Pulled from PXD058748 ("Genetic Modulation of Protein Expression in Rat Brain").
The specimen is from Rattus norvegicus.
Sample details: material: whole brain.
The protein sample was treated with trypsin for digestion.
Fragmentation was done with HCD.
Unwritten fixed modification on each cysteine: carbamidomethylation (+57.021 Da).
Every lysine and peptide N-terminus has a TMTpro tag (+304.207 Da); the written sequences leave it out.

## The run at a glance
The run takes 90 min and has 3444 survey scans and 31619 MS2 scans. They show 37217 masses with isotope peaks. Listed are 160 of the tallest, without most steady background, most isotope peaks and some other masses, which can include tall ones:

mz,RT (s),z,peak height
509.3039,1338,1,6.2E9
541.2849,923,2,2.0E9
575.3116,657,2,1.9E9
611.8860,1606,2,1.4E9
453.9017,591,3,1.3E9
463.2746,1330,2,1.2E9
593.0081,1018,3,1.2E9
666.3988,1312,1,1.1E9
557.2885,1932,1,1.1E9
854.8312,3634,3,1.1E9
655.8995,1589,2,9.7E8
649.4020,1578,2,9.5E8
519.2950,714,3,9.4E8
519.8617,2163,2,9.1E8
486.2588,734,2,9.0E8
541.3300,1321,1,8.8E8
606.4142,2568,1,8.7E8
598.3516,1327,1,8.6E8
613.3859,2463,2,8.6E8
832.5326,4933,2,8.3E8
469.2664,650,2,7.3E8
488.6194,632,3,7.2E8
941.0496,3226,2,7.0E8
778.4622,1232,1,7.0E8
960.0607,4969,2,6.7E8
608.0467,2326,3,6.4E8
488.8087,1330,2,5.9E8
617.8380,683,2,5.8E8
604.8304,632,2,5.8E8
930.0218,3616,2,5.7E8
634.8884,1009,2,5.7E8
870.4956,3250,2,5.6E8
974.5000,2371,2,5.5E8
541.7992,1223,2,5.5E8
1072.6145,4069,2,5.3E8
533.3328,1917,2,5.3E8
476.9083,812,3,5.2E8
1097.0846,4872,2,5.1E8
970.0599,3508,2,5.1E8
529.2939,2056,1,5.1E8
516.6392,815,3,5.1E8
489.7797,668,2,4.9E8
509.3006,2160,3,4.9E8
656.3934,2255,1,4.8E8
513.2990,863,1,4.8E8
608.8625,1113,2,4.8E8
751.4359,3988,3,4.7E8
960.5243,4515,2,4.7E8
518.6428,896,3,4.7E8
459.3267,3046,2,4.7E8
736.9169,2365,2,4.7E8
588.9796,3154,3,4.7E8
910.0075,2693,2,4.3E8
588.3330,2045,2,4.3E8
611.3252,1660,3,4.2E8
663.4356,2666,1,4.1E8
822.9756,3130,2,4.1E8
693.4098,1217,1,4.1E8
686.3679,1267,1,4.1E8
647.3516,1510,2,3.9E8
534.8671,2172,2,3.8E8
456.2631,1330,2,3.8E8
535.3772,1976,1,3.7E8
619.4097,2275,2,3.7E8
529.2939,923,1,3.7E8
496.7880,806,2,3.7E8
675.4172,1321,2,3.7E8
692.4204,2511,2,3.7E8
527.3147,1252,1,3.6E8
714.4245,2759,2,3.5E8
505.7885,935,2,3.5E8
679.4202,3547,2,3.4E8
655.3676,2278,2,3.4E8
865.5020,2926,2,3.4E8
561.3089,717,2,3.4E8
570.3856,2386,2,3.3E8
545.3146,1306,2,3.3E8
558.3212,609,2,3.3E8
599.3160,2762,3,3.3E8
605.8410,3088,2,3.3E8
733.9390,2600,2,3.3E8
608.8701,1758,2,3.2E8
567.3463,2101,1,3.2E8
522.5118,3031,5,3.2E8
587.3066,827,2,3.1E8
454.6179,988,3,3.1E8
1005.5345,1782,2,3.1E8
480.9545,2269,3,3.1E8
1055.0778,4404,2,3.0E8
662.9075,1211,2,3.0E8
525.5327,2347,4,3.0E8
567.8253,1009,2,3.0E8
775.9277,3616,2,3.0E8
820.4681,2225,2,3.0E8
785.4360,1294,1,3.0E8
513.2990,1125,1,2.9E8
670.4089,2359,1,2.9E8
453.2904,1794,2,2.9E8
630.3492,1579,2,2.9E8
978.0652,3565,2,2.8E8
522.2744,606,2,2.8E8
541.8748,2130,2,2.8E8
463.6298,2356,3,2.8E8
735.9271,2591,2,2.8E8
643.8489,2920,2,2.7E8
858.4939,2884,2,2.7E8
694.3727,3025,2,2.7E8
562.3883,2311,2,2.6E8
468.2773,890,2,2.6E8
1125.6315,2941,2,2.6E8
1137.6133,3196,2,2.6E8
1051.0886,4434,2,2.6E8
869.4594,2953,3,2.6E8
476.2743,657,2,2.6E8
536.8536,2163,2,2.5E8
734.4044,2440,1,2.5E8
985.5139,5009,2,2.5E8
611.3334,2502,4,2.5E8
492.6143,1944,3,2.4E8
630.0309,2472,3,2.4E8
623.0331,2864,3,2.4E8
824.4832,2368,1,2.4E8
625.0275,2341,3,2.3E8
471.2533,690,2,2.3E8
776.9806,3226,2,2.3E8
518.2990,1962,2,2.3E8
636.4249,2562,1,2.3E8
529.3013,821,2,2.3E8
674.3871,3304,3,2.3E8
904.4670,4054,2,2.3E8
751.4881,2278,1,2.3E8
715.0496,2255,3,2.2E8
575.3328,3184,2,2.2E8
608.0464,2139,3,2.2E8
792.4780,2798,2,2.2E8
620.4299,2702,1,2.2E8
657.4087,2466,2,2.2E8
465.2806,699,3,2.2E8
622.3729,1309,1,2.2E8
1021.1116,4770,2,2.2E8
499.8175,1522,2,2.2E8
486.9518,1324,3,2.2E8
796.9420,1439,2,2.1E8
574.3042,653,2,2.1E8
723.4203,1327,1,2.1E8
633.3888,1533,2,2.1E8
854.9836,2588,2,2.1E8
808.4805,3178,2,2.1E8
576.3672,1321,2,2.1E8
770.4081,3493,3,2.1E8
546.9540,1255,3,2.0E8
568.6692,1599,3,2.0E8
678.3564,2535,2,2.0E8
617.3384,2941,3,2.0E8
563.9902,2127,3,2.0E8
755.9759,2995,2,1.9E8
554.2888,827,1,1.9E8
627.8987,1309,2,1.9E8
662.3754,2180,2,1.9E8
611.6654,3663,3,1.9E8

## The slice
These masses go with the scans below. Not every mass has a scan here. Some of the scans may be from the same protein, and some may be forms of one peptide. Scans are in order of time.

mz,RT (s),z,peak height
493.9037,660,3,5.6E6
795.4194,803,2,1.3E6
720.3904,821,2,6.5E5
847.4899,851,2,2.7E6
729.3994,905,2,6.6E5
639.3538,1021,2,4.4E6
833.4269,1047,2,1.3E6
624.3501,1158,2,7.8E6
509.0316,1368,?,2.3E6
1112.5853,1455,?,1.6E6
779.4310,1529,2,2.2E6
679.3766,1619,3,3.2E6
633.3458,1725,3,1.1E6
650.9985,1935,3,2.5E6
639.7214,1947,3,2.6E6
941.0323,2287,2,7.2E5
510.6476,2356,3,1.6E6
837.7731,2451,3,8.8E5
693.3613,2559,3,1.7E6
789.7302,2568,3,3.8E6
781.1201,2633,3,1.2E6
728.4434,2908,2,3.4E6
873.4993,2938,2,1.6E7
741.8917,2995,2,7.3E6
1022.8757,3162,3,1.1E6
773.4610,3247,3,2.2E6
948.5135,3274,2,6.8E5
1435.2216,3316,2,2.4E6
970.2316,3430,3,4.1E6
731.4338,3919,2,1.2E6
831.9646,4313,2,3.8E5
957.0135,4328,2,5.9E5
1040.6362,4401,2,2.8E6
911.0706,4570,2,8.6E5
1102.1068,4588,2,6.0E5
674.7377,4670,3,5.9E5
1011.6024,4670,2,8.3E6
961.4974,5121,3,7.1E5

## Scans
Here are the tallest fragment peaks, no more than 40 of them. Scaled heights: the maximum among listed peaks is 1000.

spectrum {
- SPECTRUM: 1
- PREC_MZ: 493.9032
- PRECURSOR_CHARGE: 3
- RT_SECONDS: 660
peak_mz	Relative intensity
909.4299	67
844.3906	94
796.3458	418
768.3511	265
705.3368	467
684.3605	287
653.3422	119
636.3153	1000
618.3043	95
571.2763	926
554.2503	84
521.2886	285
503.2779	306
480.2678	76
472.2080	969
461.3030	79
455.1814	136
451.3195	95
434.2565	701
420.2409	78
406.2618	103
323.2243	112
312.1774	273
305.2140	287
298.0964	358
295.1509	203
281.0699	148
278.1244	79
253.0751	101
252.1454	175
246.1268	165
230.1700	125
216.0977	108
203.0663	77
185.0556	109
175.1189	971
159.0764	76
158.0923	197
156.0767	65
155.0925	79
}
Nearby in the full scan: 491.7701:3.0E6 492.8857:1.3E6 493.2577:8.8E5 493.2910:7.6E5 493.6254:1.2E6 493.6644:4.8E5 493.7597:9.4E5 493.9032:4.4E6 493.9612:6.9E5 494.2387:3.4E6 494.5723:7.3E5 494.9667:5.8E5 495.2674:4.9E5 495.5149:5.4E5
Possible identities:
1) ESDCLVCHR - 99%
Assignments:
m/z 158.0923: y1-NH3
m/z 175.1189: y1
m/z 185.0556: int(SD-H2O)
m/z 203.0663: int(SD)
m/z 295.1509: y2-NH3
m/z 298.0964: int(CH)
m/z 305.2140: intact tag
m/z 312.1774: y2
m/z 406.2618: a1
m/z 434.2565: b1
m/z 455.1814: y3-NH3
m/z 472.2080: y3
m/z 503.2779: b2-H2O
m/z 521.2886: b2
m/z 554.2503: y4-NH3
m/z 571.2763: y4
m/z 618.3043: b3-H2O
m/z 636.3153: b3
m/z 684.3605: y5
m/z 768.3511: a4
m/z 796.3458: b4
m/z 844.3906: y6
m/z 909.4299: b5

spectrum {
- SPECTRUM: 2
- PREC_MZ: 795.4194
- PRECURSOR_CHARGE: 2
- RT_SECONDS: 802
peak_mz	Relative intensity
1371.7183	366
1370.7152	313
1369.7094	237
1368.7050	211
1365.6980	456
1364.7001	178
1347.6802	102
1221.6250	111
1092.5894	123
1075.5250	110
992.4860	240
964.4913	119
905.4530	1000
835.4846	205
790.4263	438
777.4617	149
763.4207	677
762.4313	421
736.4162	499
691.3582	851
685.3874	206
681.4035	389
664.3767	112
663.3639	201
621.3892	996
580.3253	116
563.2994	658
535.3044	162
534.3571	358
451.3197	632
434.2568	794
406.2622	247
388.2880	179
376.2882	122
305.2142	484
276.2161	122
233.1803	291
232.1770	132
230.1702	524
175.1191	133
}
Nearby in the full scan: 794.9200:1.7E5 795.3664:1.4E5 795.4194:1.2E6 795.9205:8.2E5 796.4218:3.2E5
Possible identities:
1) EEQVDSM(ox)K - 99%
Assignments:
m/z 305.2142: intact tag
m/z 406.2622: a1
m/z 434.2568: b1
m/z 451.3197: y1
m/z 534.3571: y2-CH4SO
m/z 535.3044: a2
m/z 563.2994: b2
m/z 621.3892: y3-CH4SO
m/z 663.3639: a3
m/z 685.3874: y3
m/z 691.3582: b3
m/z 736.4162: y4-CH4SO
m/z 762.4313: a4
m/z 763.4207: precursor-CH4SO++
m/z 790.4263: b4
m/z 835.4846: y5-CH4SO
m/z 905.4530: b5
m/z 964.4913: a6
m/z 992.4860: b6
m/z 1075.5250: b7-CH4SO
m/z 1092.5894: y7-CH4SO

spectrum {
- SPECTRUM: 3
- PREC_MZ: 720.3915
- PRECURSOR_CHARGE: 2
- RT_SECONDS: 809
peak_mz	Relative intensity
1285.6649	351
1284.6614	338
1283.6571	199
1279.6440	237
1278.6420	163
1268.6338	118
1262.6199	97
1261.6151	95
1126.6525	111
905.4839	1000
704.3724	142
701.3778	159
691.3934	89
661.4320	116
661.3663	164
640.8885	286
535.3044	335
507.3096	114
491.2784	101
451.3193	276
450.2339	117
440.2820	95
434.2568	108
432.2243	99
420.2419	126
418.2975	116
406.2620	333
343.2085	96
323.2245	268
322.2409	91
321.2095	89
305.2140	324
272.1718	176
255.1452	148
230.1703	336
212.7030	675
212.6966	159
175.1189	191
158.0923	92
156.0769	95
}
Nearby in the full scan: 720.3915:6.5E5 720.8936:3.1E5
Possible identities:
1) TEPSPPPSAPR - 75%
2) something else - 25%
Assignments:
m/z 158.0923: y1-NH3
m/z 175.1189: y1
m/z 255.1452: y2-NH3
m/z 272.1718: y2
m/z 305.2140: intact tag
m/z 343.2085: y3
m/z 406.2620: b1
m/z 450.2339: int(PPPSA)
m/z 507.3096: a2
m/z 535.3044: b2
m/z 701.3778: b4-H2O
m/z 704.3724: y7-NH3
m/z 905.4839: y9

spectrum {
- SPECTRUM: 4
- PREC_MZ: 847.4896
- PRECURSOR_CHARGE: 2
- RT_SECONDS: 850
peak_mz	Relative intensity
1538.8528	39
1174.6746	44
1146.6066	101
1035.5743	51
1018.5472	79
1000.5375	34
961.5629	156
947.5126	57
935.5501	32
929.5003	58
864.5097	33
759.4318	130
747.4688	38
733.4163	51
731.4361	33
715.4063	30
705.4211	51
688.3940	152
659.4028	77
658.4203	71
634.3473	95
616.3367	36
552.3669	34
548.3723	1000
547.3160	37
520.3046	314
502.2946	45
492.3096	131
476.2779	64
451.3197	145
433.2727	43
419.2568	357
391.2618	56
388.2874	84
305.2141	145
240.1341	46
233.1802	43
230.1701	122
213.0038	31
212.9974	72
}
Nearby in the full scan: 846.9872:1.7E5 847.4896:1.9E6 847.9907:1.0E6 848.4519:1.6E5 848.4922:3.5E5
Possible identities:
1) NTPAASTAQPK - 99%
Assignments:
m/z 240.1341: int(PAA)
m/z 305.2141: intact tag
m/z 391.2618: a1
m/z 419.2568: b1
m/z 451.3197: y1
m/z 492.3096: a2
m/z 502.2946: b2-H2O
m/z 520.3046: b2
m/z 548.3723: y2
m/z 658.4203: y3-H2O
m/z 659.4028: y3-NH3
m/z 688.3940: b4
m/z 731.4361: a5
m/z 747.4688: y4
m/z 759.4318: b5
m/z 929.5003: b7-H2O
m/z 935.5501: y6
m/z 947.5126: b7
m/z 1000.5375: b8-H2O
m/z 1018.5472: b8
m/z 1146.6066: b9
m/z 1174.6746: y9

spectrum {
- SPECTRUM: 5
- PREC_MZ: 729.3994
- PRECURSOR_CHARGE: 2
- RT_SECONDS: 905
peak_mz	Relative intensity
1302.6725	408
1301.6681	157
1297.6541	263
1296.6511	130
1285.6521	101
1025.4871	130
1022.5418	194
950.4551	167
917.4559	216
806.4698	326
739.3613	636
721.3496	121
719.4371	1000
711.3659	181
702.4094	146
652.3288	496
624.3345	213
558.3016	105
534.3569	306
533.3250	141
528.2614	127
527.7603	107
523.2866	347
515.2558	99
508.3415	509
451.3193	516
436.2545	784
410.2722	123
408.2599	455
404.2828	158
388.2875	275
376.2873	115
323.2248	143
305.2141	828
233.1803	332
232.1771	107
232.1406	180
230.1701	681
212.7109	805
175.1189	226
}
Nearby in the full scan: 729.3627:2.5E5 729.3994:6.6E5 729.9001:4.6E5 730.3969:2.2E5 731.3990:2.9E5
Possible identities:
1) MSESPNGK - 99%
Assignments:
m/z 305.2141: intact tag
m/z 408.2599: a1
m/z 436.2545: b1
m/z 451.3193: y1
m/z 508.3415: y2
m/z 523.2866: b2
m/z 624.3345: a3
m/z 652.3288: b3
m/z 702.4094: y4-NH3
m/z 711.3659: a4
m/z 719.4371: y4
m/z 721.3496: b4-H2O
m/z 739.3613: b4
m/z 806.4698: y5
m/z 950.4551: b6
m/z 1022.5418: y7

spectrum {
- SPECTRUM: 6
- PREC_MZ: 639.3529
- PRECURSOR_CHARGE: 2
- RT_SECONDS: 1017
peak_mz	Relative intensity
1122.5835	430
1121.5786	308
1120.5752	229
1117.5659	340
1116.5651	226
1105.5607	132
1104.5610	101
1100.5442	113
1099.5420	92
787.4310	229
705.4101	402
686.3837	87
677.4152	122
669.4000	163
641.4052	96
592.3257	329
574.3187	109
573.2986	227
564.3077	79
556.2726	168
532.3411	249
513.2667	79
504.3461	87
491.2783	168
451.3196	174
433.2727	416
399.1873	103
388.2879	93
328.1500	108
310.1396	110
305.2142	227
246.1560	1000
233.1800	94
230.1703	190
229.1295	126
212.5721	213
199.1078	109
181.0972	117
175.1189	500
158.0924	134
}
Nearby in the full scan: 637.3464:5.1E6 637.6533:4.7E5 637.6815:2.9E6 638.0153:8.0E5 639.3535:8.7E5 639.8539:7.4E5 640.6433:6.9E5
Possible identities:
1) GETLPTEAR - 99%
Assignments:
m/z 158.0924: y1-NH3
m/z 175.1189: y1
m/z 181.0972: int(PT-H2O)
m/z 199.1078: int(PT)
m/z 229.1295: y2-NH3
m/z 246.1560: y2
m/z 305.2142: intact tag
m/z 310.1396: int(PTE-H2O)
m/z 328.1500: int(PTE)
m/z 399.1873: int(PTEA)
m/z 491.2783: b2
m/z 556.2726: y5-NH3
m/z 573.2986: y5
m/z 574.3187: b3-H2O
m/z 592.3257: b3
m/z 677.4152: a4
m/z 686.3837: y6
m/z 705.4101: b4
m/z 787.4310: y7

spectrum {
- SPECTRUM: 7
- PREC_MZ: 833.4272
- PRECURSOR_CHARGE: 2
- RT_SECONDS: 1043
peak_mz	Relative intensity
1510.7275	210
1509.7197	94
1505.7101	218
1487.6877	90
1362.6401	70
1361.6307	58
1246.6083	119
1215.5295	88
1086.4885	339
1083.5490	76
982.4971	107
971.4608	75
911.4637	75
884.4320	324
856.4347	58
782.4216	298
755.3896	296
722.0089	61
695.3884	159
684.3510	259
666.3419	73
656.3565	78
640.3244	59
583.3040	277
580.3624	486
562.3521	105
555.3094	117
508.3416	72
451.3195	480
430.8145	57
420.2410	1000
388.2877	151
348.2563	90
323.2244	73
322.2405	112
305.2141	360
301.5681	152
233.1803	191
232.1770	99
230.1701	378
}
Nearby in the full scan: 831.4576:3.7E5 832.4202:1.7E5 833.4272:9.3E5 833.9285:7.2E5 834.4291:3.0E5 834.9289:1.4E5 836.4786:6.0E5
Possible identities:
1) DYTAESDEK - 99%
Assignments:
m/z 305.2141: intact tag
m/z 420.2410: b1
m/z 451.3195: y1
m/z 555.3094: a2
m/z 562.3521: y2-H2O
m/z 580.3624: y2
m/z 583.3040: b2
m/z 656.3565: a3
m/z 666.3419: b3-H2O
m/z 684.3510: b3
m/z 695.3884: y3
m/z 755.3896: b4
m/z 782.4216: y4
m/z 856.4347: a5
m/z 884.4320: b5
m/z 911.4637: y5
m/z 971.4608: b6
m/z 982.4971: y6
m/z 1083.5490: y7
m/z 1086.4885: b7
m/z 1215.5295: b8
m/z 1246.6083: y8

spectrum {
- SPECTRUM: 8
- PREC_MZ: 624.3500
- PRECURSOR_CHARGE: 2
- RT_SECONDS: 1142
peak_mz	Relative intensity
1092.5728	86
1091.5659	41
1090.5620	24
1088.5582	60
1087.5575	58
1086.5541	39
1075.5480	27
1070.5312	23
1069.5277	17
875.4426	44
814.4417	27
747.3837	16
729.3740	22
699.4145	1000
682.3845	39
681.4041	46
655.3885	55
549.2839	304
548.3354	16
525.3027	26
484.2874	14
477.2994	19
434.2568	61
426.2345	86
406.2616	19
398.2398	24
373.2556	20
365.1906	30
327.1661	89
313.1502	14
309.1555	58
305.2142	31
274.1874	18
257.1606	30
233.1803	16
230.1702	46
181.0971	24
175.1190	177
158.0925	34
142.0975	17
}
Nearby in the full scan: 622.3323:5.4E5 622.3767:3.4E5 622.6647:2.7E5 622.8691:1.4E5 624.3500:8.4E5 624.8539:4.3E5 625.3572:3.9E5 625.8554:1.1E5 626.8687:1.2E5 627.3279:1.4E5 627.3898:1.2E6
Possible identities:
1) EDPTQVVR - 99%
Assignments:
m/z 158.0925: y1-NH3
m/z 175.1190: y1
m/z 257.1606: y2-NH3
m/z 274.1874: y2
m/z 305.2142: intact tag
m/z 309.1555: int(PTQ-H2O)
m/z 327.1661: int(PTQ)
m/z 373.2556: y3
m/z 406.2616: a1
m/z 426.2345: int(PTQV)
m/z 434.2568: b1
m/z 484.2874: y4-NH3
m/z 525.3027: int(PTQVV)
m/z 549.2839: b2
m/z 681.4041: y6-H2O
m/z 682.3845: y6-NH3
m/z 699.4145: y6
m/z 729.3740: b4-H2O
m/z 747.3837: b4
m/z 814.4417: y7
m/z 875.4426: b5

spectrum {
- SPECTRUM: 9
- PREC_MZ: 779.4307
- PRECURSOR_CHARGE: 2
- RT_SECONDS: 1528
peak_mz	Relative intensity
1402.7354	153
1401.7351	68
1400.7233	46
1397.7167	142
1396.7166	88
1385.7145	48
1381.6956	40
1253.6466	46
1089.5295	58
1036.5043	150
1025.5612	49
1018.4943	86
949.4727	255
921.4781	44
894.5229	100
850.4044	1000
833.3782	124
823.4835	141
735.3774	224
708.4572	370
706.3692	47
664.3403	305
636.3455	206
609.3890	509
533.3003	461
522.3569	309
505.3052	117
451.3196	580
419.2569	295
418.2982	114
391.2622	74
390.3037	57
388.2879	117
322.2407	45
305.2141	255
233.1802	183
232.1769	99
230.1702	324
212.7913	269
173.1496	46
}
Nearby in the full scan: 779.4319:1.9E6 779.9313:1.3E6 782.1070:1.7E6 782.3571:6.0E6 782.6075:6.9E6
Possible identities:
1) NNMADVSAK - 99%
Assignments:
m/z 305.2141: intact tag
m/z 391.2622: a1
m/z 419.2569: b1
m/z 451.3196: y1
m/z 505.3052: a2
m/z 522.3569: y2
m/z 533.3003: b2
m/z 609.3890: y3
m/z 636.3455: a3
m/z 664.3403: b3
m/z 708.4572: y4
m/z 735.3774: b4
m/z 823.4835: y5
m/z 833.3782: b5-NH3
m/z 850.4044: b5
m/z 894.5229: y6
m/z 921.4781: a6
m/z 949.4727: b6
m/z 1018.4943: b7-H2O
m/z 1025.5612: y7
m/z 1036.5043: b7
m/z 1089.5295: b8-H2O

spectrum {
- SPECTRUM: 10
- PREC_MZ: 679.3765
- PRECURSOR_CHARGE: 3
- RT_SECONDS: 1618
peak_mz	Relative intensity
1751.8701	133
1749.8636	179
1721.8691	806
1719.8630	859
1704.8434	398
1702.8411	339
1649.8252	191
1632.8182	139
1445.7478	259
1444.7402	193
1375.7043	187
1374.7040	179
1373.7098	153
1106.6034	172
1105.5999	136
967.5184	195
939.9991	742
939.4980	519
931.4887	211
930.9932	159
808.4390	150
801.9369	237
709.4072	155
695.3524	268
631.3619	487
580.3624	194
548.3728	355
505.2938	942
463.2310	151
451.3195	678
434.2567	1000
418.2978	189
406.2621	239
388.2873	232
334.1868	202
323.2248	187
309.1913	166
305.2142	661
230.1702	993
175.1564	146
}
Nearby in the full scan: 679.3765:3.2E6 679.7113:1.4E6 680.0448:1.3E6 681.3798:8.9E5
Possible identities:
1) EAPPRELTEEEK - 99%
Assignments:
m/z 305.2142: intact tag
m/z 406.2621: a1
m/z 434.2567: b1
m/z 451.3195: y1
m/z 505.2938: b2
m/z 580.3624: y2
m/z 709.4072: y3
m/z 801.9369: y11++
m/z 939.4980: y5
m/z 967.5184: b6-NH3

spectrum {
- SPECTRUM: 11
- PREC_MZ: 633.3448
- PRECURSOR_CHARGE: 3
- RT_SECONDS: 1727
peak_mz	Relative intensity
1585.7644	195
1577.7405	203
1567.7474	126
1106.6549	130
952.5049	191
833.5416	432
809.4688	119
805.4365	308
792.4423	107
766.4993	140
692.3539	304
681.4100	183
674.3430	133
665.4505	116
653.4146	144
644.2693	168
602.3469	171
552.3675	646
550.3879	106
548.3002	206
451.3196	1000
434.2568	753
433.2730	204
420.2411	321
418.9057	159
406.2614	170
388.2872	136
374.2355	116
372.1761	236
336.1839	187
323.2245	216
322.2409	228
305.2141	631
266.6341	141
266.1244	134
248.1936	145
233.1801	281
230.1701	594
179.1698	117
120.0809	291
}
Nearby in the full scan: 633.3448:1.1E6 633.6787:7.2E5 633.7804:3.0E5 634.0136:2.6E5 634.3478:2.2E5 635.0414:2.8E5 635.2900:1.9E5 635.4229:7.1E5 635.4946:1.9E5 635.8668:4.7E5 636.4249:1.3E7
Possible identities:
1) QDGSLFHQETK - 99%
Assignments:
m/z 120.0809: immonium F
m/z 305.2141: intact tag
m/z 433.2730: b1
m/z 451.3196: y1
m/z 548.3002: b2
m/z 552.3675: y2
m/z 674.3430: b4-H2O
m/z 681.4100: y3
m/z 692.3539: b4
m/z 792.4423: y4-NH3
m/z 805.4365: b5
m/z 809.4688: y4
m/z 952.5049: b6

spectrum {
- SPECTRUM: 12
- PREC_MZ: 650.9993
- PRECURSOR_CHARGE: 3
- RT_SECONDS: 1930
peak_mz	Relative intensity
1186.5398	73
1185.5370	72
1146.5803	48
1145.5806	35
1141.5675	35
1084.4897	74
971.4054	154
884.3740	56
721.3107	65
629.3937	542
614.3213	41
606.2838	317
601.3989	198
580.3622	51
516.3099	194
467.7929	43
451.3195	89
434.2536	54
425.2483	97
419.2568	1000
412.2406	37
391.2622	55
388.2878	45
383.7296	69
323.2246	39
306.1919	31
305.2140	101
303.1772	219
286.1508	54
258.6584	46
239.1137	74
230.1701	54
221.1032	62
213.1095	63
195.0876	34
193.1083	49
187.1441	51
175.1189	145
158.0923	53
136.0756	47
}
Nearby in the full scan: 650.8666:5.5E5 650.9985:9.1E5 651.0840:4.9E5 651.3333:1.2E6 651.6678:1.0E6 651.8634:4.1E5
Possible identities:
1) NPLHTLSYDSSEQR - 99%
Assignments:
m/z 136.0756: immonium Y
m/z 158.0923: y1-NH3
m/z 175.1189: y1
m/z 221.1032: int(HT-H2O)
m/z 239.1137: int(HT)
m/z 286.1508: y2-NH3
m/z 303.1772: y2
m/z 305.2140: intact tag
m/z 383.7296: b4++
m/z 391.2622: a1
m/z 419.2568: b1
m/z 425.2483: b5-H2O++
m/z 434.2536: b5++
m/z 516.3099: b2
m/z 601.3989: a3
m/z 606.2838: y5
m/z 629.3937: b3
m/z 721.3107: y6
m/z 884.3740: y7
m/z 971.4054: y8
m/z 1084.4897: y9
m/z 1185.5370: y10
m/z 1186.5398: y10 13C

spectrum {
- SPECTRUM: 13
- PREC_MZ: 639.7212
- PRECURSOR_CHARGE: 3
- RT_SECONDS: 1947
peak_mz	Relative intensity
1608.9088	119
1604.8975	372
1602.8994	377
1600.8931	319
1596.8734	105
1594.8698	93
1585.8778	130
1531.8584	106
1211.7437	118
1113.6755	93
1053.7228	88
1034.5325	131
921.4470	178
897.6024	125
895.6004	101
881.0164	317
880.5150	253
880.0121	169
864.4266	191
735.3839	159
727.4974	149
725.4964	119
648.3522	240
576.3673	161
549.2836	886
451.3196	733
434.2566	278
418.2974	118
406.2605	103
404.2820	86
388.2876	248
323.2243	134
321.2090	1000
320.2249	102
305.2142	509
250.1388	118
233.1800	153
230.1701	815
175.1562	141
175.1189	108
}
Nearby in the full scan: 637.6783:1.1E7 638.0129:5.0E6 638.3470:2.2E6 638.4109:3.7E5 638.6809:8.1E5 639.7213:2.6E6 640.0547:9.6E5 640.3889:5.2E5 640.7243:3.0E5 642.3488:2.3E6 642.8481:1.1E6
Possible identities:
1) EDVSEGLKK - 99%
Assignments:
m/z 305.2142: intact tag
m/z 406.2605: a1
m/z 434.2566: b1
m/z 451.3196: y1
m/z 549.2836: b2
m/z 648.3522: b3
m/z 735.3839: b4
m/z 864.4266: b5
m/z 921.4470: b6
m/z 1034.5325: b7
m/z 1053.7228: y4

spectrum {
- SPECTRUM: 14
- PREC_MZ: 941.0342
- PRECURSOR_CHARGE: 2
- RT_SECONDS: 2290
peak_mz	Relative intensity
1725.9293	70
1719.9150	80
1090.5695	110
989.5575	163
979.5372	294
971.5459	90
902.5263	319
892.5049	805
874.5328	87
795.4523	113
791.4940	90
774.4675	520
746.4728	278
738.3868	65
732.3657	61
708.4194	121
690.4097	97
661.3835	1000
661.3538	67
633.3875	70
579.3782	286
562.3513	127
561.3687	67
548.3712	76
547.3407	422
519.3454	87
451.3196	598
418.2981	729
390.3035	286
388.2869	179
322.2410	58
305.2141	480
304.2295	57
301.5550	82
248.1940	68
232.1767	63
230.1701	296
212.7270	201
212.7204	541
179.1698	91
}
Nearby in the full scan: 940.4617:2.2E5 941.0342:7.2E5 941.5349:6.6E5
Possible identities:
1) LENIQSPSEQK - 99%
Assignments:
m/z 305.2141: intact tag
m/z 390.3035: a1
m/z 418.2981: b1
m/z 451.3196: y1
m/z 519.3454: a2
m/z 547.3407: b2
m/z 561.3687: y2-H2O
m/z 562.3513: y2-NH3
m/z 579.3782: y2
m/z 633.3875: a3
m/z 661.3835: b3
m/z 690.4097: y3-H2O
m/z 708.4194: y3
m/z 746.4728: a4
m/z 774.4675: b4
m/z 795.4523: y4
m/z 874.5328: a5
m/z 892.5049: y5
m/z 902.5263: b5
m/z 971.5459: b6-H2O
m/z 979.5372: y6
m/z 989.5575: b6
m/z 1090.5695: y7-NH3

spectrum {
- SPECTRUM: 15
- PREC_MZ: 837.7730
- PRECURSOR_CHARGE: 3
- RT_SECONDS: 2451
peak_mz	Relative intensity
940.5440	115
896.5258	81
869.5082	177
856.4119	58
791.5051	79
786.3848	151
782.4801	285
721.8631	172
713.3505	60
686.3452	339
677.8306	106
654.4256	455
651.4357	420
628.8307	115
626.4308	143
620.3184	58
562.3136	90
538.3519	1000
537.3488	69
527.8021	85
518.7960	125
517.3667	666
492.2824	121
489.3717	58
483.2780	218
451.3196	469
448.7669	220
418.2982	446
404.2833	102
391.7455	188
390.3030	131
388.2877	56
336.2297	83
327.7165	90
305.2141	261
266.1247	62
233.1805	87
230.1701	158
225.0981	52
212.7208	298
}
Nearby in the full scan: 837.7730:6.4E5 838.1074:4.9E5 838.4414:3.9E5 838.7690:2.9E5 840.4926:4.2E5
Possible identities:
1) LVHQNSASDDAEASMISK - 99%
Assignments:
m/z 266.1247: int(HQ)
m/z 305.2141: intact tag
m/z 327.7165: b3++
m/z 390.3030: a1
m/z 391.7455: b4++
m/z 418.2982: b1
m/z 448.7669: b5++
m/z 451.3196: y1
m/z 483.2780: b6-H2O++
m/z 489.3717: a2
m/z 492.2824: b6++
m/z 517.3667: b2
m/z 518.7960: b7-H2O++
m/z 527.8021: b7++
m/z 538.3519: y2
m/z 562.3136: b8-H2O++
m/z 620.3184: b9-NH3++
m/z 626.4308: a3
m/z 628.8307: b9++
m/z 651.4357: y3
m/z 654.4256: b3
m/z 677.8306: b10-NH3++
m/z 686.3452: b10++
m/z 713.3505: b11-NH3++
m/z 721.8631: b11++
m/z 782.4801: b4
m/z 786.3848: b12++
m/z 856.4119: b14-H2O++
m/z 869.5082: y5
m/z 896.5258: b5
m/z 940.5440: y6

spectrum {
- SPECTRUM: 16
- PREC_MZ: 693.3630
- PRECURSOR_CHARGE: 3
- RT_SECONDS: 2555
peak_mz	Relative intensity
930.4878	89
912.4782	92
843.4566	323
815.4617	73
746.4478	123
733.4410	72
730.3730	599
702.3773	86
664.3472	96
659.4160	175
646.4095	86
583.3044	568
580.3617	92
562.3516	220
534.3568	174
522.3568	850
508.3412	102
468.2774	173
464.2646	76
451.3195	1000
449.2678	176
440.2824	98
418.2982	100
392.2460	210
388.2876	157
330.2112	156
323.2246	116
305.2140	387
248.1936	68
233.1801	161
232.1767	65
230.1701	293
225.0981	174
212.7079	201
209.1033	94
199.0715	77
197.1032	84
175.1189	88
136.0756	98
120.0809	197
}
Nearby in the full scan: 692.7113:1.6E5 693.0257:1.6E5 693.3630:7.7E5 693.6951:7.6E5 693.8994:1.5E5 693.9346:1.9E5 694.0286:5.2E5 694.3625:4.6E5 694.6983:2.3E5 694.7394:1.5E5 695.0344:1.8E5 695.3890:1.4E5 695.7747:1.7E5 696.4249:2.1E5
Possible identities:
1) YDFLSESGESHAK - 99%
Assignments:
m/z 120.0809: immonium F
m/z 136.0756: immonium Y
m/z 197.1032: int(SH-CO)
m/z 209.1033: int(HA)
m/z 225.0981: int(SH)
m/z 305.2140: intact tag
m/z 330.2112: y3++
m/z 440.2824: a1
m/z 451.3195: y1
m/z 468.2774: b1
m/z 522.3568: y2
m/z 583.3044: b2
m/z 659.4160: y3
m/z 702.3773: a3
m/z 730.3730: b3
m/z 746.4478: y4
m/z 815.4617: a4
m/z 843.4566: b4
m/z 912.4782: b5-H2O
m/z 930.4878: b5

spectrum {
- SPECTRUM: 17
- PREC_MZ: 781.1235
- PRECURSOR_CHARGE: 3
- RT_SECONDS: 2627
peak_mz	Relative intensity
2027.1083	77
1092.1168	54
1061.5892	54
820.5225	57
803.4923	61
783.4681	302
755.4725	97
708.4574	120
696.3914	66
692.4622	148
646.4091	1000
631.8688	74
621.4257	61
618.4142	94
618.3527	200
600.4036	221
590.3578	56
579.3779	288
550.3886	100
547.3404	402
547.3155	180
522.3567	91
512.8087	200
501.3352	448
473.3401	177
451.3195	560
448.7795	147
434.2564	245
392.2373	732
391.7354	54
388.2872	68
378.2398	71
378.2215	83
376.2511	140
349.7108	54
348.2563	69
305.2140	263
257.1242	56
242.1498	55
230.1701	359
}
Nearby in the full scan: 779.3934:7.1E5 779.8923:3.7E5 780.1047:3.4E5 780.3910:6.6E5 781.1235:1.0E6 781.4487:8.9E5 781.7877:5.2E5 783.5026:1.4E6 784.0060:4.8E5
Possible identities:
1) AGNAPKDEIESAVK - 99%
Assignments:
m/z 305.2140: intact tag
m/z 348.2563: a1
m/z 376.2511: b1
m/z 451.3195: y1
m/z 547.3155: b3
m/z 550.3886: y2
m/z 590.3578: a4
m/z 618.3527: b4
m/z 621.4257: y3
m/z 631.8688: b7++
m/z 696.3914: b8++
m/z 708.4574: y4

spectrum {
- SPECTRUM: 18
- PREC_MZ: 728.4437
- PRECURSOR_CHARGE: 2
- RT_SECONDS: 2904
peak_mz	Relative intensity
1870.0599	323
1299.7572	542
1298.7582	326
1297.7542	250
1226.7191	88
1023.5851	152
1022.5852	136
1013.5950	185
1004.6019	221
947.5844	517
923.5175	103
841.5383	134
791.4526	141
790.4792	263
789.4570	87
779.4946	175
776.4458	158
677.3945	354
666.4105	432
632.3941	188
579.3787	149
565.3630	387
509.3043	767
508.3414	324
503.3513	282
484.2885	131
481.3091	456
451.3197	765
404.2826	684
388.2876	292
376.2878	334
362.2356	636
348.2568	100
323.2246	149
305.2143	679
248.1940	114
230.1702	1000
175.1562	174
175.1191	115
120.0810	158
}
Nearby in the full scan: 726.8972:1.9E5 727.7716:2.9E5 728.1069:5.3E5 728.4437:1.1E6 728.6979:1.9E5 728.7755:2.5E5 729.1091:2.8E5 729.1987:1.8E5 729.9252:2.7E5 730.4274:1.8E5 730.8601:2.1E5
Possible identities:
1) GFPALSQK - 99%
Assignments:
m/z 120.0810: immonium F
m/z 305.2143: intact tag
m/z 362.2356: b1
m/z 451.3197: y1
m/z 481.3091: a2
m/z 509.3043: b2
m/z 579.3787: y2
m/z 666.4105: y3
m/z 677.3945: b4
m/z 779.4946: y4
m/z 790.4792: b5
m/z 947.5844: y6

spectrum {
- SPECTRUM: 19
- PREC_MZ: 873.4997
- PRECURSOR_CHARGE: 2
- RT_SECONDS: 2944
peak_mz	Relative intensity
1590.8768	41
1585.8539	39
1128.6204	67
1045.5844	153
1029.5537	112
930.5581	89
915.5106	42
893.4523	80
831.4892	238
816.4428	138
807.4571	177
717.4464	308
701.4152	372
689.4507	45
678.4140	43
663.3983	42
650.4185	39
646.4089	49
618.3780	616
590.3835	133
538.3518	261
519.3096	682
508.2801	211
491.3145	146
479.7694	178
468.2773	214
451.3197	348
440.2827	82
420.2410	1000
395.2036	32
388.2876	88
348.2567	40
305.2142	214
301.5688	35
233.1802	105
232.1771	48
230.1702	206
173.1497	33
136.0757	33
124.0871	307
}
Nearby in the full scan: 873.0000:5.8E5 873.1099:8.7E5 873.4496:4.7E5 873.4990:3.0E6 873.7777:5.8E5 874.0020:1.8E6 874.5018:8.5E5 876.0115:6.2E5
Possible identities:
1) DVVVNVDYSK - 99%
Assignments:
m/z 136.0757: immonium Y
m/z 305.2142: intact tag
m/z 420.2410: b1
m/z 451.3197: y1
m/z 491.3145: a2
m/z 519.3096: b2
m/z 538.3518: y2
m/z 590.3835: a3
m/z 618.3780: b3
m/z 689.4507: a4
m/z 701.4152: y3
m/z 717.4464: b4
m/z 816.4428: y4
m/z 831.4892: b5
m/z 915.5106: y5
m/z 930.5581: b6
m/z 1029.5537: y6
m/z 1045.5844: b7
m/z 1128.6204: y7

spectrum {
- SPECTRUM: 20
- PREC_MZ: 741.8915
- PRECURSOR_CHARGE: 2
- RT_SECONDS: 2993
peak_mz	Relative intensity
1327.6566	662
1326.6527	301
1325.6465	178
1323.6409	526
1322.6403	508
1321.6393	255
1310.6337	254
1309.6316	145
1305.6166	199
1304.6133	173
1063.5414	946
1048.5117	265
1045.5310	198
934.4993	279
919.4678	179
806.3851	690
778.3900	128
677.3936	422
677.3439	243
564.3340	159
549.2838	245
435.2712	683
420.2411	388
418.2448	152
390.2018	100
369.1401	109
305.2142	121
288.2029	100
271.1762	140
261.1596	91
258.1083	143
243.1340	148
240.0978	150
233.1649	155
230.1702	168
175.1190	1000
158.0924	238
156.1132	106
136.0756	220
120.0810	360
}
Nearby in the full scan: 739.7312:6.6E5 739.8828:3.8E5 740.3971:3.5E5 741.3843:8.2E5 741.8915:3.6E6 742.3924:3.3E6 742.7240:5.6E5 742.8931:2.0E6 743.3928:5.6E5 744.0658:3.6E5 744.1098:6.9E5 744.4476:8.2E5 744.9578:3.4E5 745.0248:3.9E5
Possible identities:
1) DEQEIEFLR - 99%
Assignments:
m/z 120.0810: immonium F
m/z 158.0924: y1-NH3
m/z 175.1190: y1
m/z 233.1649: int(FL-CO)
m/z 240.0978: int(EQ-H2O)
m/z 243.1340: int(EI)
m/z 258.1083: int(EQ)
m/z 261.1596: int(FL)
m/z 271.1762: y2-NH3
m/z 288.2029: y2
m/z 305.2142: intact tag
m/z 390.2018: int(IEF)
m/z 418.2448: y3-NH3
m/z 420.2411: b1
m/z 435.2712: y3
m/z 549.2838: b2
m/z 677.3439: b3
m/z 677.3936: y5
m/z 778.3900: a4
m/z 806.3851: b4
m/z 919.4678: b5
m/z 934.4993: y7
m/z 1045.5310: y8-H2O
m/z 1048.5117: b6
m/z 1063.5414: y8

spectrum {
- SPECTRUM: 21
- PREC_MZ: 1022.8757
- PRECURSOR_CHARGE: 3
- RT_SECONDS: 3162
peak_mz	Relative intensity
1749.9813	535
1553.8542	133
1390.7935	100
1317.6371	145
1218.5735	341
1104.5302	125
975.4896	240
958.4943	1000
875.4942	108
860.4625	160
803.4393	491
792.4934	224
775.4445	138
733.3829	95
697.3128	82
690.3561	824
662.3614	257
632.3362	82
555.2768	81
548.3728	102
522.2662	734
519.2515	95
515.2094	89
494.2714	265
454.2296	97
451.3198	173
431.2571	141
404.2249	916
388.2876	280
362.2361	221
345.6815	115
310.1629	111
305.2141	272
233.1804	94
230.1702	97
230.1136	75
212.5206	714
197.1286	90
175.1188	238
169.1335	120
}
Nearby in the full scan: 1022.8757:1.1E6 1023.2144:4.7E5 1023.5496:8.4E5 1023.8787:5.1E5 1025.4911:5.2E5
Possible identities:
1) GCPALGDENVPVYKPQTLDTQR - 99%
Assignments:
m/z 169.1335: int(VP-CO)
m/z 175.1188: y1
m/z 197.1286: int(VP)
m/z 230.1136: int(QT)
m/z 305.2141: intact tag
m/z 362.2361: b1
m/z 404.2249: y3
m/z 454.2296: int(PALGD)
m/z 494.2714: a2
m/z 519.2515: y4
m/z 522.2662: b2
m/z 555.2768: int(PQTLD)
m/z 632.3362: y5
m/z 662.3614: a4
m/z 690.3561: b4
m/z 733.3829: y6
m/z 775.4445: a5
m/z 792.4934: int(PVYK)
m/z 803.4393: b5
m/z 860.4625: b6
m/z 875.4942: y12++
m/z 958.4943: y8
m/z 975.4896: b7
m/z 1104.5302: b8
m/z 1218.5735: b9
m/z 1317.6371: b10
m/z 1390.7935: y9
m/z 1553.8542: y10
m/z 1749.9813: y12

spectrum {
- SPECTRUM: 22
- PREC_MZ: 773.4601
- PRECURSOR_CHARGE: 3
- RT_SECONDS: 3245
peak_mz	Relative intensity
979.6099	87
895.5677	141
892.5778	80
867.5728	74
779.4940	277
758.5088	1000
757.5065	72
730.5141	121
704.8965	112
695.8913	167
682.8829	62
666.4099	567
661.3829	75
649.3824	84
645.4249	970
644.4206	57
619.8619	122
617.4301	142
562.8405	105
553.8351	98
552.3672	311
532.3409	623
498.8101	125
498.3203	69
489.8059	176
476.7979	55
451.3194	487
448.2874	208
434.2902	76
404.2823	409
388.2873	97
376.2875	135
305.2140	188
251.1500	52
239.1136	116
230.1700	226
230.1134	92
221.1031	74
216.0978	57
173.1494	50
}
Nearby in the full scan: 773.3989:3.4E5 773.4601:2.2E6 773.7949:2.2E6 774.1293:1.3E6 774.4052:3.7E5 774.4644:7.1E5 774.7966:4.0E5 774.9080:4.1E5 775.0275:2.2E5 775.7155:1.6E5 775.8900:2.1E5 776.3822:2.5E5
Possible identities:
1) VQLLHTQNTSLINTK - 99%
Assignments:
m/z 216.0978: int(NT)
m/z 221.1031: int(HT-H2O)
m/z 230.1134: int(TQ)
m/z 239.1136: int(HT)
m/z 251.1500: int(LH)
m/z 305.2140: intact tag
m/z 376.2875: a1
m/z 404.2823: b1
m/z 434.2902: y1-NH3
m/z 448.2874: b5++
m/z 451.3194: y1
m/z 489.8059: b6-H2O++
m/z 498.8101: b6++
m/z 532.3409: b2
m/z 552.3672: y2
m/z 553.8351: b7-H2O++
m/z 562.8405: b7++
m/z 617.4301: a3
m/z 619.8619: b8++
m/z 645.4249: b3
m/z 649.3824: y3-NH3
m/z 661.3829: b9-H2O++
m/z 666.4099: y3
m/z 704.8965: b10-H2O++
m/z 730.5141: a4
m/z 758.5088: b4
m/z 779.4940: y4
m/z 867.5728: a5
m/z 892.5778: y5
m/z 895.5677: b5
m/z 979.6099: y6

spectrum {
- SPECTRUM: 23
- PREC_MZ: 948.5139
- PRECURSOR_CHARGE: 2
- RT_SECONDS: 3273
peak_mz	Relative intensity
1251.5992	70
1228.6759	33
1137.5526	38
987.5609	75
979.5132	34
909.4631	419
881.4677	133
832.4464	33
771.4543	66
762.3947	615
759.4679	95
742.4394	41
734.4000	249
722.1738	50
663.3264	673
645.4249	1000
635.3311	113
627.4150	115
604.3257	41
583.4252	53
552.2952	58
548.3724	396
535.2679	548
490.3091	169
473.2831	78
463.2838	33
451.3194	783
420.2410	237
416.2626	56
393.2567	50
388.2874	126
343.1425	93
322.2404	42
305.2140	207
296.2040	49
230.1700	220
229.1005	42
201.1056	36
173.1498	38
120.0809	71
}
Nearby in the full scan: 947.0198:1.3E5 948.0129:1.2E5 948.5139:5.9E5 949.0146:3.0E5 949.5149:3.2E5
Possible identities:
1) DDQVFPMNPPK - 99%
Assignments:
m/z 120.0809: immonium F
m/z 201.1056: int(PM-CO)
m/z 229.1005: int(PM)
m/z 305.2140: intact tag
m/z 343.1425: int(PMN)
m/z 420.2410: b1
m/z 451.3194: y1
m/z 535.2679: b2
m/z 548.3724: y2
m/z 627.4150: y3-H2O
m/z 635.3311: a3
m/z 645.4249: y3
m/z 663.3264: b3
m/z 734.4000: a4
m/z 742.4394: y4-NH3
m/z 759.4679: y4
m/z 762.3947: b4
m/z 881.4677: a5
m/z 909.4631: b5
m/z 987.5609: y6
m/z 1137.5526: b7
m/z 1251.5992: b8

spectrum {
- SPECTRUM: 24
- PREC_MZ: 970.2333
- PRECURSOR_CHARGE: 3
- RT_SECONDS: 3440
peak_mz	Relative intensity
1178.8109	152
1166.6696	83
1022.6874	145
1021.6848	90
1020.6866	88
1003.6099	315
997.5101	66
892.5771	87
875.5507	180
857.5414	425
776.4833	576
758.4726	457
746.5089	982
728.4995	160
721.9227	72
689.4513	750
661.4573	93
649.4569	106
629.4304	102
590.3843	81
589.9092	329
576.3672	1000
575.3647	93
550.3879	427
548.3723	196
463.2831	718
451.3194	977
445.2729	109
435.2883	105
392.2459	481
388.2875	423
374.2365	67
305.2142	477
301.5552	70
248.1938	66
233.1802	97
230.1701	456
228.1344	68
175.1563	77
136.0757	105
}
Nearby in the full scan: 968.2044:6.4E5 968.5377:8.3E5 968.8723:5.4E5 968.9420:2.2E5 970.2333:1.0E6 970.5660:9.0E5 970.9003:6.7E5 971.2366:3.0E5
Possible identities:
1) SALLSVQYSSTSSDKPVVK - 99%
Assignments:
m/z 136.0757: immonium Y
m/z 228.1344: int(VQ)
m/z 305.2142: intact tag
m/z 392.2459: b1
m/z 435.2883: a2
m/z 445.2729: b2-H2O
m/z 451.3194: y1
m/z 463.2831: b2
m/z 548.3723: a3
m/z 550.3879: y2
m/z 576.3672: b3
m/z 589.9092: y5++
m/z 629.4304: int(KPV)
m/z 649.4569: y3
m/z 661.4573: a4
m/z 689.4513: b4
m/z 728.4995: y4-H2O
m/z 746.5089: y4
m/z 758.4726: b5-H2O
m/z 776.4833: b5
m/z 857.5414: b6-H2O
m/z 875.5507: b6
m/z 1003.6099: b7
m/z 1166.6696: b8
m/z 1178.8109: y5

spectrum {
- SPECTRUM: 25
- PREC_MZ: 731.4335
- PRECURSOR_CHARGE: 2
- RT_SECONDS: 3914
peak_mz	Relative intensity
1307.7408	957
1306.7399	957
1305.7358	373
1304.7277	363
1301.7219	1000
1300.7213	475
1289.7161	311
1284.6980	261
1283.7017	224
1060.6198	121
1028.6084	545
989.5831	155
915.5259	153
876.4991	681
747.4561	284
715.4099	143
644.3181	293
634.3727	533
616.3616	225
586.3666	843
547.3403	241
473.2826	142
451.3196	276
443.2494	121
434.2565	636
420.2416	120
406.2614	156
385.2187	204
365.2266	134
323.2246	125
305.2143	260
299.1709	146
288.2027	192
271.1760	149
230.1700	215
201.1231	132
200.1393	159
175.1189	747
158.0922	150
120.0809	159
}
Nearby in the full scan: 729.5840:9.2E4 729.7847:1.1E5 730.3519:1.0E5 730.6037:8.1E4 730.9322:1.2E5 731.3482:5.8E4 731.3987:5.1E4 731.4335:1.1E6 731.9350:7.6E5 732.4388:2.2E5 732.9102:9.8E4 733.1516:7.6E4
Possible identities:
1) ELSIELANIR - 99%
Assignments:
m/z 158.0922: y1-NH3
m/z 175.1189: y1
m/z 201.1231: int(LS)
m/z 271.1760: y2-NH3
m/z 288.2027: y2
m/z 299.1709: int(LAN)
m/z 305.2143: intact tag
m/z 385.2187: y3-NH3
m/z 406.2614: a1
m/z 434.2565: b1
m/z 443.2494: int(LSIE)
m/z 473.2826: y4
m/z 547.3403: b2
m/z 586.3666: y5
m/z 616.3616: b3-H2O
m/z 634.3727: b3
m/z 715.4099: y6
m/z 747.4561: b4
m/z 876.4991: b5
m/z 915.5259: y8
m/z 989.5831: b6
m/z 1028.6084: y9
m/z 1060.6198: b7

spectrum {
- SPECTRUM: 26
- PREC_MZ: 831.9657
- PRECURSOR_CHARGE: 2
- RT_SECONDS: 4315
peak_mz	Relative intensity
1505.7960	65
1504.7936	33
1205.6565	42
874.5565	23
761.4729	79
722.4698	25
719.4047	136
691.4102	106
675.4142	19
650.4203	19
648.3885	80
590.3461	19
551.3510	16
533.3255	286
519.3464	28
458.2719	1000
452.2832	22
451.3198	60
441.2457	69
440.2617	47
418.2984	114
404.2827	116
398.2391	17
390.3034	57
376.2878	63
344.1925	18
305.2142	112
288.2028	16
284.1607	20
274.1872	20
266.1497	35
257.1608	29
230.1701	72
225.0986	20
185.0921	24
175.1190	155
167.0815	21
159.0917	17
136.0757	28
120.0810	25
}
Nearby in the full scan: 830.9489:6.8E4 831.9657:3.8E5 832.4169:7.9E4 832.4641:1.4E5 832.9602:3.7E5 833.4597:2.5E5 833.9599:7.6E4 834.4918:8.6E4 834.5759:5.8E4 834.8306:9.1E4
Possible identities:
1) LTELLESDPSVR - 99%
Assignments:
m/z 167.0815: int(PS-H2O)
m/z 175.1190: y1
m/z 185.0921: int(PS)
m/z 257.1608: y2-NH3
m/z 266.1497: int(PSV-H2O)
m/z 274.1872: y2
m/z 284.1607: int(PSV)
m/z 305.2142: intact tag
m/z 344.1925: y3-NH3
m/z 390.3034: a1
m/z 418.2984: b1
m/z 440.2617: y4-H2O
m/z 441.2457: y4-NH3
m/z 458.2719: y4
m/z 519.3464: b2
m/z 648.3885: b3
m/z 761.4729: b4
m/z 874.5565: b5
m/z 1205.6565: b8

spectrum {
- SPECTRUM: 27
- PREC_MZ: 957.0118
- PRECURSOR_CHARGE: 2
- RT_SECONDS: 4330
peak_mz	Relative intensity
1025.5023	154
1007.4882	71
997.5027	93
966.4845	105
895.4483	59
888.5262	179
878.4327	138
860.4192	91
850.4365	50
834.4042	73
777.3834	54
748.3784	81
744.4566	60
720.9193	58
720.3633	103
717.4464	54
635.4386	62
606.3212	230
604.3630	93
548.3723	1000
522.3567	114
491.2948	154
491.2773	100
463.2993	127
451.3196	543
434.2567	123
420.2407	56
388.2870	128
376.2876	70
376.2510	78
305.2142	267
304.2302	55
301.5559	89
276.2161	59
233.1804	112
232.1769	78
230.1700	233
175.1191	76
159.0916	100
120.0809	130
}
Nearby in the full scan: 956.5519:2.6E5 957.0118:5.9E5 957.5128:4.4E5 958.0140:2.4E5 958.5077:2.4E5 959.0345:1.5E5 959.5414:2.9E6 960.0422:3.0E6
Possible identities:
1) WDNGTFPGWPK - 99%
Assignments:
m/z 120.0809: immonium F
m/z 159.0916: immonium W
m/z 305.2142: intact tag
m/z 451.3196: y1
m/z 463.2993: a1
m/z 491.2948: b1
m/z 548.3723: y2
m/z 606.3212: b2
m/z 720.3633: b3
m/z 777.3834: b4
m/z 850.4365: a5
m/z 860.4192: b5-H2O
m/z 878.4327: b5
m/z 888.5262: y5
m/z 997.5027: a6
m/z 1007.4882: b6-H2O
m/z 1025.5023: b6

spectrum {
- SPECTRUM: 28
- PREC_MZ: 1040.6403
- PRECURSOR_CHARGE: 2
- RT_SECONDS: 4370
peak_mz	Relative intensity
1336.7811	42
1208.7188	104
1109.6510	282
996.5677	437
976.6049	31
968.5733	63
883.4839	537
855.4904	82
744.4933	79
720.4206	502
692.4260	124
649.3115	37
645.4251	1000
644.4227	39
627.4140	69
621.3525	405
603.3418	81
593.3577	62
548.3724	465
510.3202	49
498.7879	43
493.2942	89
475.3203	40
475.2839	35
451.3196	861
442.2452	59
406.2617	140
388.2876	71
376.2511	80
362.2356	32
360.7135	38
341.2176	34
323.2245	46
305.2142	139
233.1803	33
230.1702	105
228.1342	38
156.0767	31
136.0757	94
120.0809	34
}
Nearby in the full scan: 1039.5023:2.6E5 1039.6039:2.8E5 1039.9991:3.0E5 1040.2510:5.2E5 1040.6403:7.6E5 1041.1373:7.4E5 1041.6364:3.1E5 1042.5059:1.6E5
Possible identities:
1) TSQVYLIVQVPPK - 99%
Assignments:
m/z 136.0757: immonium Y
m/z 228.1342: int(QV)
m/z 305.2142: intact tag
m/z 341.2176: int(IVQ)
m/z 406.2617: b1
m/z 451.3196: y1
m/z 475.2839: b2-H2O
m/z 493.2942: b2
m/z 548.3724: y2
m/z 593.3577: a3
m/z 603.3418: b3-H2O
m/z 621.3525: b3
m/z 627.4140: y3-H2O
m/z 645.4251: y3
m/z 692.4260: a4
m/z 720.4206: b4
m/z 744.4933: y4
m/z 855.4904: a5
m/z 883.4839: b5
m/z 968.5733: a6
m/z 996.5677: b6
m/z 1109.6510: b7
m/z 1208.7188: b8
m/z 1336.7811: b9

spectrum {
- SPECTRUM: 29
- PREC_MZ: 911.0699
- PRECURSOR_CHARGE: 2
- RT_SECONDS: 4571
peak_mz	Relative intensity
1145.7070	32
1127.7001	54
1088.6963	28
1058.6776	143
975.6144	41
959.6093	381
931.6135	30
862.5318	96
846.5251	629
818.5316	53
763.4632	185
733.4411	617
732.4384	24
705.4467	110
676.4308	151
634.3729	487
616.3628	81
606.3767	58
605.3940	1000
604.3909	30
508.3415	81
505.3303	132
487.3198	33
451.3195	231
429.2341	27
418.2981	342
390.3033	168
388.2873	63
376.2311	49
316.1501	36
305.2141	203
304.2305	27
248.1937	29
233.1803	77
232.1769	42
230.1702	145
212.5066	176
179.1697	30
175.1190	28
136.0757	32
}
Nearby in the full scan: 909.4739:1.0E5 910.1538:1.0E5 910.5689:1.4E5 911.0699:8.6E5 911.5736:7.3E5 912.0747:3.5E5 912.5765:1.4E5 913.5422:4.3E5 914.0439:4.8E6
Possible identities:
1) LSEVLLVSAPGK - 99%
Assignments:
m/z 305.2141: intact tag
m/z 316.1501: int(SEV)
m/z 390.3033: a1
m/z 418.2981: b1
m/z 429.2341: int(SEVL)
m/z 451.3195: y1
m/z 487.3198: b2-H2O
m/z 505.3303: b2
m/z 508.3415: y2
m/z 605.3940: y3
m/z 606.3767: a3
m/z 616.3628: b3-H2O
m/z 634.3729: b3
m/z 676.4308: y4
m/z 705.4467: a4
m/z 733.4411: b4
m/z 763.4632: y5
m/z 818.5316: a5
m/z 846.5251: b5
m/z 862.5318: y6
m/z 931.6135: a6
m/z 959.6093: b6
m/z 975.6144: y7
m/z 1058.6776: b7
m/z 1088.6963: y8
m/z 1127.7001: b8-H2O
m/z 1145.7070: b8

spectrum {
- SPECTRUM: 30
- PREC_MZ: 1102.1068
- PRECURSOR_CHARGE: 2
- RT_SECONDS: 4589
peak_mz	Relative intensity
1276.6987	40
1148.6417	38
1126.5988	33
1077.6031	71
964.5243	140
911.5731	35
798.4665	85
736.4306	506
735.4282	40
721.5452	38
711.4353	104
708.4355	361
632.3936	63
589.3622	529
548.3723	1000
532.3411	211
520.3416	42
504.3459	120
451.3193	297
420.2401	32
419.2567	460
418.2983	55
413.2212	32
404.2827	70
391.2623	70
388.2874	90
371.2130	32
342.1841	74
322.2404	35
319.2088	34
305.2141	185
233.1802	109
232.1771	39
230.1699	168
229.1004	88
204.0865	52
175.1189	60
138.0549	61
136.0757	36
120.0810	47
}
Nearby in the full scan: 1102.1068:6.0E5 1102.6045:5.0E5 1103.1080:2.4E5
Possible identities:
1) NLGFPMLAQESYPK - 99%
Assignments:
m/z 120.0810: immonium F
m/z 136.0757: immonium Y
m/z 229.1004: int(PM)
m/z 305.2141: intact tag
m/z 342.1841: int(PML)
m/z 391.2623: a1
m/z 413.2212: int(PMLA)
m/z 419.2567: b1
m/z 451.3193: y1
m/z 504.3459: a2
m/z 532.3411: b2
m/z 548.3723: y2
m/z 589.3622: b3
m/z 708.4355: a4
m/z 711.4353: y3
m/z 736.4306: b4
m/z 798.4665: y4
m/z 964.5243: b6
m/z 1077.6031: b7
m/z 1126.5988: y7
m/z 1148.6417: b8
m/z 1276.6987: b9

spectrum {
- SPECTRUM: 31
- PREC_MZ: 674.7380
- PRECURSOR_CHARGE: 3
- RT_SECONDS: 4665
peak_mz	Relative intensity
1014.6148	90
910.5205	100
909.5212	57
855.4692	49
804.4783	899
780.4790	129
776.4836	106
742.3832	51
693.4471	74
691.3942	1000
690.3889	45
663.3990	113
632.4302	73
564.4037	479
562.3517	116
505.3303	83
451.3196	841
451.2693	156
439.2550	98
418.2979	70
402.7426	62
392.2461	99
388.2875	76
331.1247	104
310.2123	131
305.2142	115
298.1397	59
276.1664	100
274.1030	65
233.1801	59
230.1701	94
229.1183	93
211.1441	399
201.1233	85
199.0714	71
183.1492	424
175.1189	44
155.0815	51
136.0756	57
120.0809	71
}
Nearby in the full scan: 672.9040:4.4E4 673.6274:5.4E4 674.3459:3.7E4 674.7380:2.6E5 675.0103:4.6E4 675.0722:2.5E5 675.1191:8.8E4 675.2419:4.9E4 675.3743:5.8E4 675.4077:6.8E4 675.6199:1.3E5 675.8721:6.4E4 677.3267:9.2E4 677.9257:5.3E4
Possible identities:
1) SLGEIPIVESEIK - 99%
Assignments:
m/z 183.1492: int(IP-CO)
m/z 201.1233: int(VE-CO)
m/z 211.1441: int(IP)
m/z 229.1183: int(VE)
m/z 305.2142: intact tag
m/z 310.2123: int(PIV)
m/z 392.2461: b1
m/z 439.2550: int(PIVE)
m/z 451.3196: y1
m/z 505.3303: b2
m/z 562.3517: b3
m/z 564.4037: y2
m/z 663.3990: a4
m/z 691.3942: b4
m/z 693.4471: y3
m/z 776.4836: a5
m/z 780.4790: y4
m/z 804.4783: b5
m/z 909.5212: y5
m/z 1014.6148: b7

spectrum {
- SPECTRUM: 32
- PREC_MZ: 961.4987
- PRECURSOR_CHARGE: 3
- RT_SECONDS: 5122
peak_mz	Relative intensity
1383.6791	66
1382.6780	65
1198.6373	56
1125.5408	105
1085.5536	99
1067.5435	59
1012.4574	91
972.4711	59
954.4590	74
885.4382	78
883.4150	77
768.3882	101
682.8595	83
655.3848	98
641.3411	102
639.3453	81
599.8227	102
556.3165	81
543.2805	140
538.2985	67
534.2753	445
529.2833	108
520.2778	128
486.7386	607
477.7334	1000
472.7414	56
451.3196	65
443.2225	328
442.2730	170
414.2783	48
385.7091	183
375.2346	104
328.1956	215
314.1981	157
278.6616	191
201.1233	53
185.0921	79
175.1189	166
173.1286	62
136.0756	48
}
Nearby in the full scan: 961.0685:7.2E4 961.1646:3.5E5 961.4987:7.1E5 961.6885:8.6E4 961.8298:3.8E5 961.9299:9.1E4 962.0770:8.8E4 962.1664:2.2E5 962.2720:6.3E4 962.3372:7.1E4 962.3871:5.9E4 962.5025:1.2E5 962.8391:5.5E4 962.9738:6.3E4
Possible identities:
1) HNVDDSLLTTVGSLLEDETYTVR selected as M+1 - 90%
Assignments:
m/z 136.0756: immonium Y
m/z 173.1286: int(SL-CO)
m/z 175.1189: y1
m/z 201.1233: int(SL)
m/z 278.6616: b2++
m/z 328.1956: b3++
m/z 375.2346: y3
m/z 385.7091: b4++
m/z 414.2783: a1
m/z 442.2730: b1
m/z 443.2225: b5++
m/z 477.7334: b6-H2O++
m/z 486.7386: b6++
m/z 534.2753: b7-H2O++
m/z 538.2985: y4
m/z 543.2805: b7++
m/z 556.3165: b2
m/z 599.8227: b8++
m/z 639.3453: y5
m/z 641.3411: b9-H2O++
m/z 655.3848: b3
m/z 768.3882: y6
m/z 883.4150: y7
m/z 885.4382: b5
m/z 954.4590: b6-H2O
m/z 972.4711: b6
m/z 1012.4574: y8
m/z 1067.5435: b7-H2O
m/z 1085.5536: b7
m/z 1125.5408: y9
m/z 1198.6373: b8
m/z 1382.6780: y12
m/z 1383.6791: y12 13C

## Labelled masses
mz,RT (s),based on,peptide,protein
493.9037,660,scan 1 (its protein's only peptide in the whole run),ESDCLVCHR,Egfr (rests on one peptide)
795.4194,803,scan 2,EEQVDSM(ox)K,Ktn1
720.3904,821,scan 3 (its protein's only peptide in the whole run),TEPSPPPSAPR (uncertain),"Tesk1, if the peptide is right (rests on one peptide)"
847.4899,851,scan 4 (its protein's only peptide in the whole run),NTPAASTAQPK,Cc2d1a (rests on one peptide)
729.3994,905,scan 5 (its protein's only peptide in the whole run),MSESPNGK,Ldah (rests on one peptide)
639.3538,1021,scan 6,GETLPTEAR,Xrn1
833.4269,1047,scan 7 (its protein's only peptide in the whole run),DYTAESDEK,Gramd1b (rests on one peptide)
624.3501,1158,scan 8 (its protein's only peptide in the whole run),EDPTQVVR,Col6a1 (rests on one peptide)
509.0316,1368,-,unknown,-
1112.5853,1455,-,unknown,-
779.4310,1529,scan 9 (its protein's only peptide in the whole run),NNMADVSAK,Rusf1 (rests on one peptide)
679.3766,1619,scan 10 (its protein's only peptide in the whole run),EAPPRELTEEEK,Dync1i1 (rests on one peptide)
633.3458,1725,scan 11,QDGSLFHQETK,Ktn1
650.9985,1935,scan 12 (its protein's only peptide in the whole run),NPLHTLSYDSSEQR,Sphkap (rests on one peptide)
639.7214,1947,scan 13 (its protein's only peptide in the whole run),EDVSEGLKK,Dis3l2 (rests on one peptide)
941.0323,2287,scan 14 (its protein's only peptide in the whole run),LENIQSPSEQK,Akap6 (rests on one peptide)
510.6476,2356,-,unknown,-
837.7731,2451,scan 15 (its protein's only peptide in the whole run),LVHQNSASDDAEASMISK,Cul1 (rests on one peptide)
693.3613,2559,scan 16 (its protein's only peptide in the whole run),YDFLSESGESHAK,Adarb1 (rests on one peptide)
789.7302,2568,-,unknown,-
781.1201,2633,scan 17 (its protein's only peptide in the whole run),AGNAPKDEIESAVK,Wars1 (rests on one peptide)
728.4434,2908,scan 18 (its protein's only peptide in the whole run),GFPALSQK,Numb (or a close relative) (rests on one peptide)
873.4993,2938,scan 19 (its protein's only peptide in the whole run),DVVVNVDYSK,Slc12a2 (rests on one peptide)
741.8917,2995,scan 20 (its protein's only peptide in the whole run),DEQEIEFLR,Jakmip1 (rests on one peptide)
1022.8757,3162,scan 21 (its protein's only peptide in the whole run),GCPALGDENVPVYKPQTLDTQR,Chdh (rests on one peptide)
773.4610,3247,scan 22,VQLLHTQNTSLINTK,Myh4
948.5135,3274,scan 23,DDQVFPMNPPK,a variant or close relative of Myh4
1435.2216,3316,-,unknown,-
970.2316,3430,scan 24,SALLSVQYSSTSSDKPVVK,Hepacam
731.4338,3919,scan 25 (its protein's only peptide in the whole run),ELSIELANIR,Mtus2 (rests on one peptide)
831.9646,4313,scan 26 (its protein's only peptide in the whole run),LTELLESDPSVR,Slc30a9 (rests on one peptide)
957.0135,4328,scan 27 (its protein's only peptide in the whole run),WDNGTFPGWPK,Sf3a3 (rests on one peptide)
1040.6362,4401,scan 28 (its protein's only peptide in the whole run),TSQVYLIVQVPPK,Lsamp (rests on one peptide)
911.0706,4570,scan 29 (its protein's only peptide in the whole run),LSEVLLVSAPGK,Mvk (rests on one peptide)
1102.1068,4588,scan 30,NLGFPMLAQESYPK,Anks1b
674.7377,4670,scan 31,SLGEIPIVESEIK,Copb1
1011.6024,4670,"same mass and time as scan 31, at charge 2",SLGEIPIVESEIK,Copb1
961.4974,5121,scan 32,HNVDDSLLTTVGSLLEDETYTVR selected as M+1,Ptprs

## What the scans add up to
- Scans 2 and 11: 2 peptides of Kinectin 1 (Ktn1, A0A8I6A4W2). These scans cover residues 191-201 and 875-882 of its 1325 residues.
- Scans 22 and 23: 2 peptides of Myosin-4 (Myh4, Q29RW1) or of its close relatives.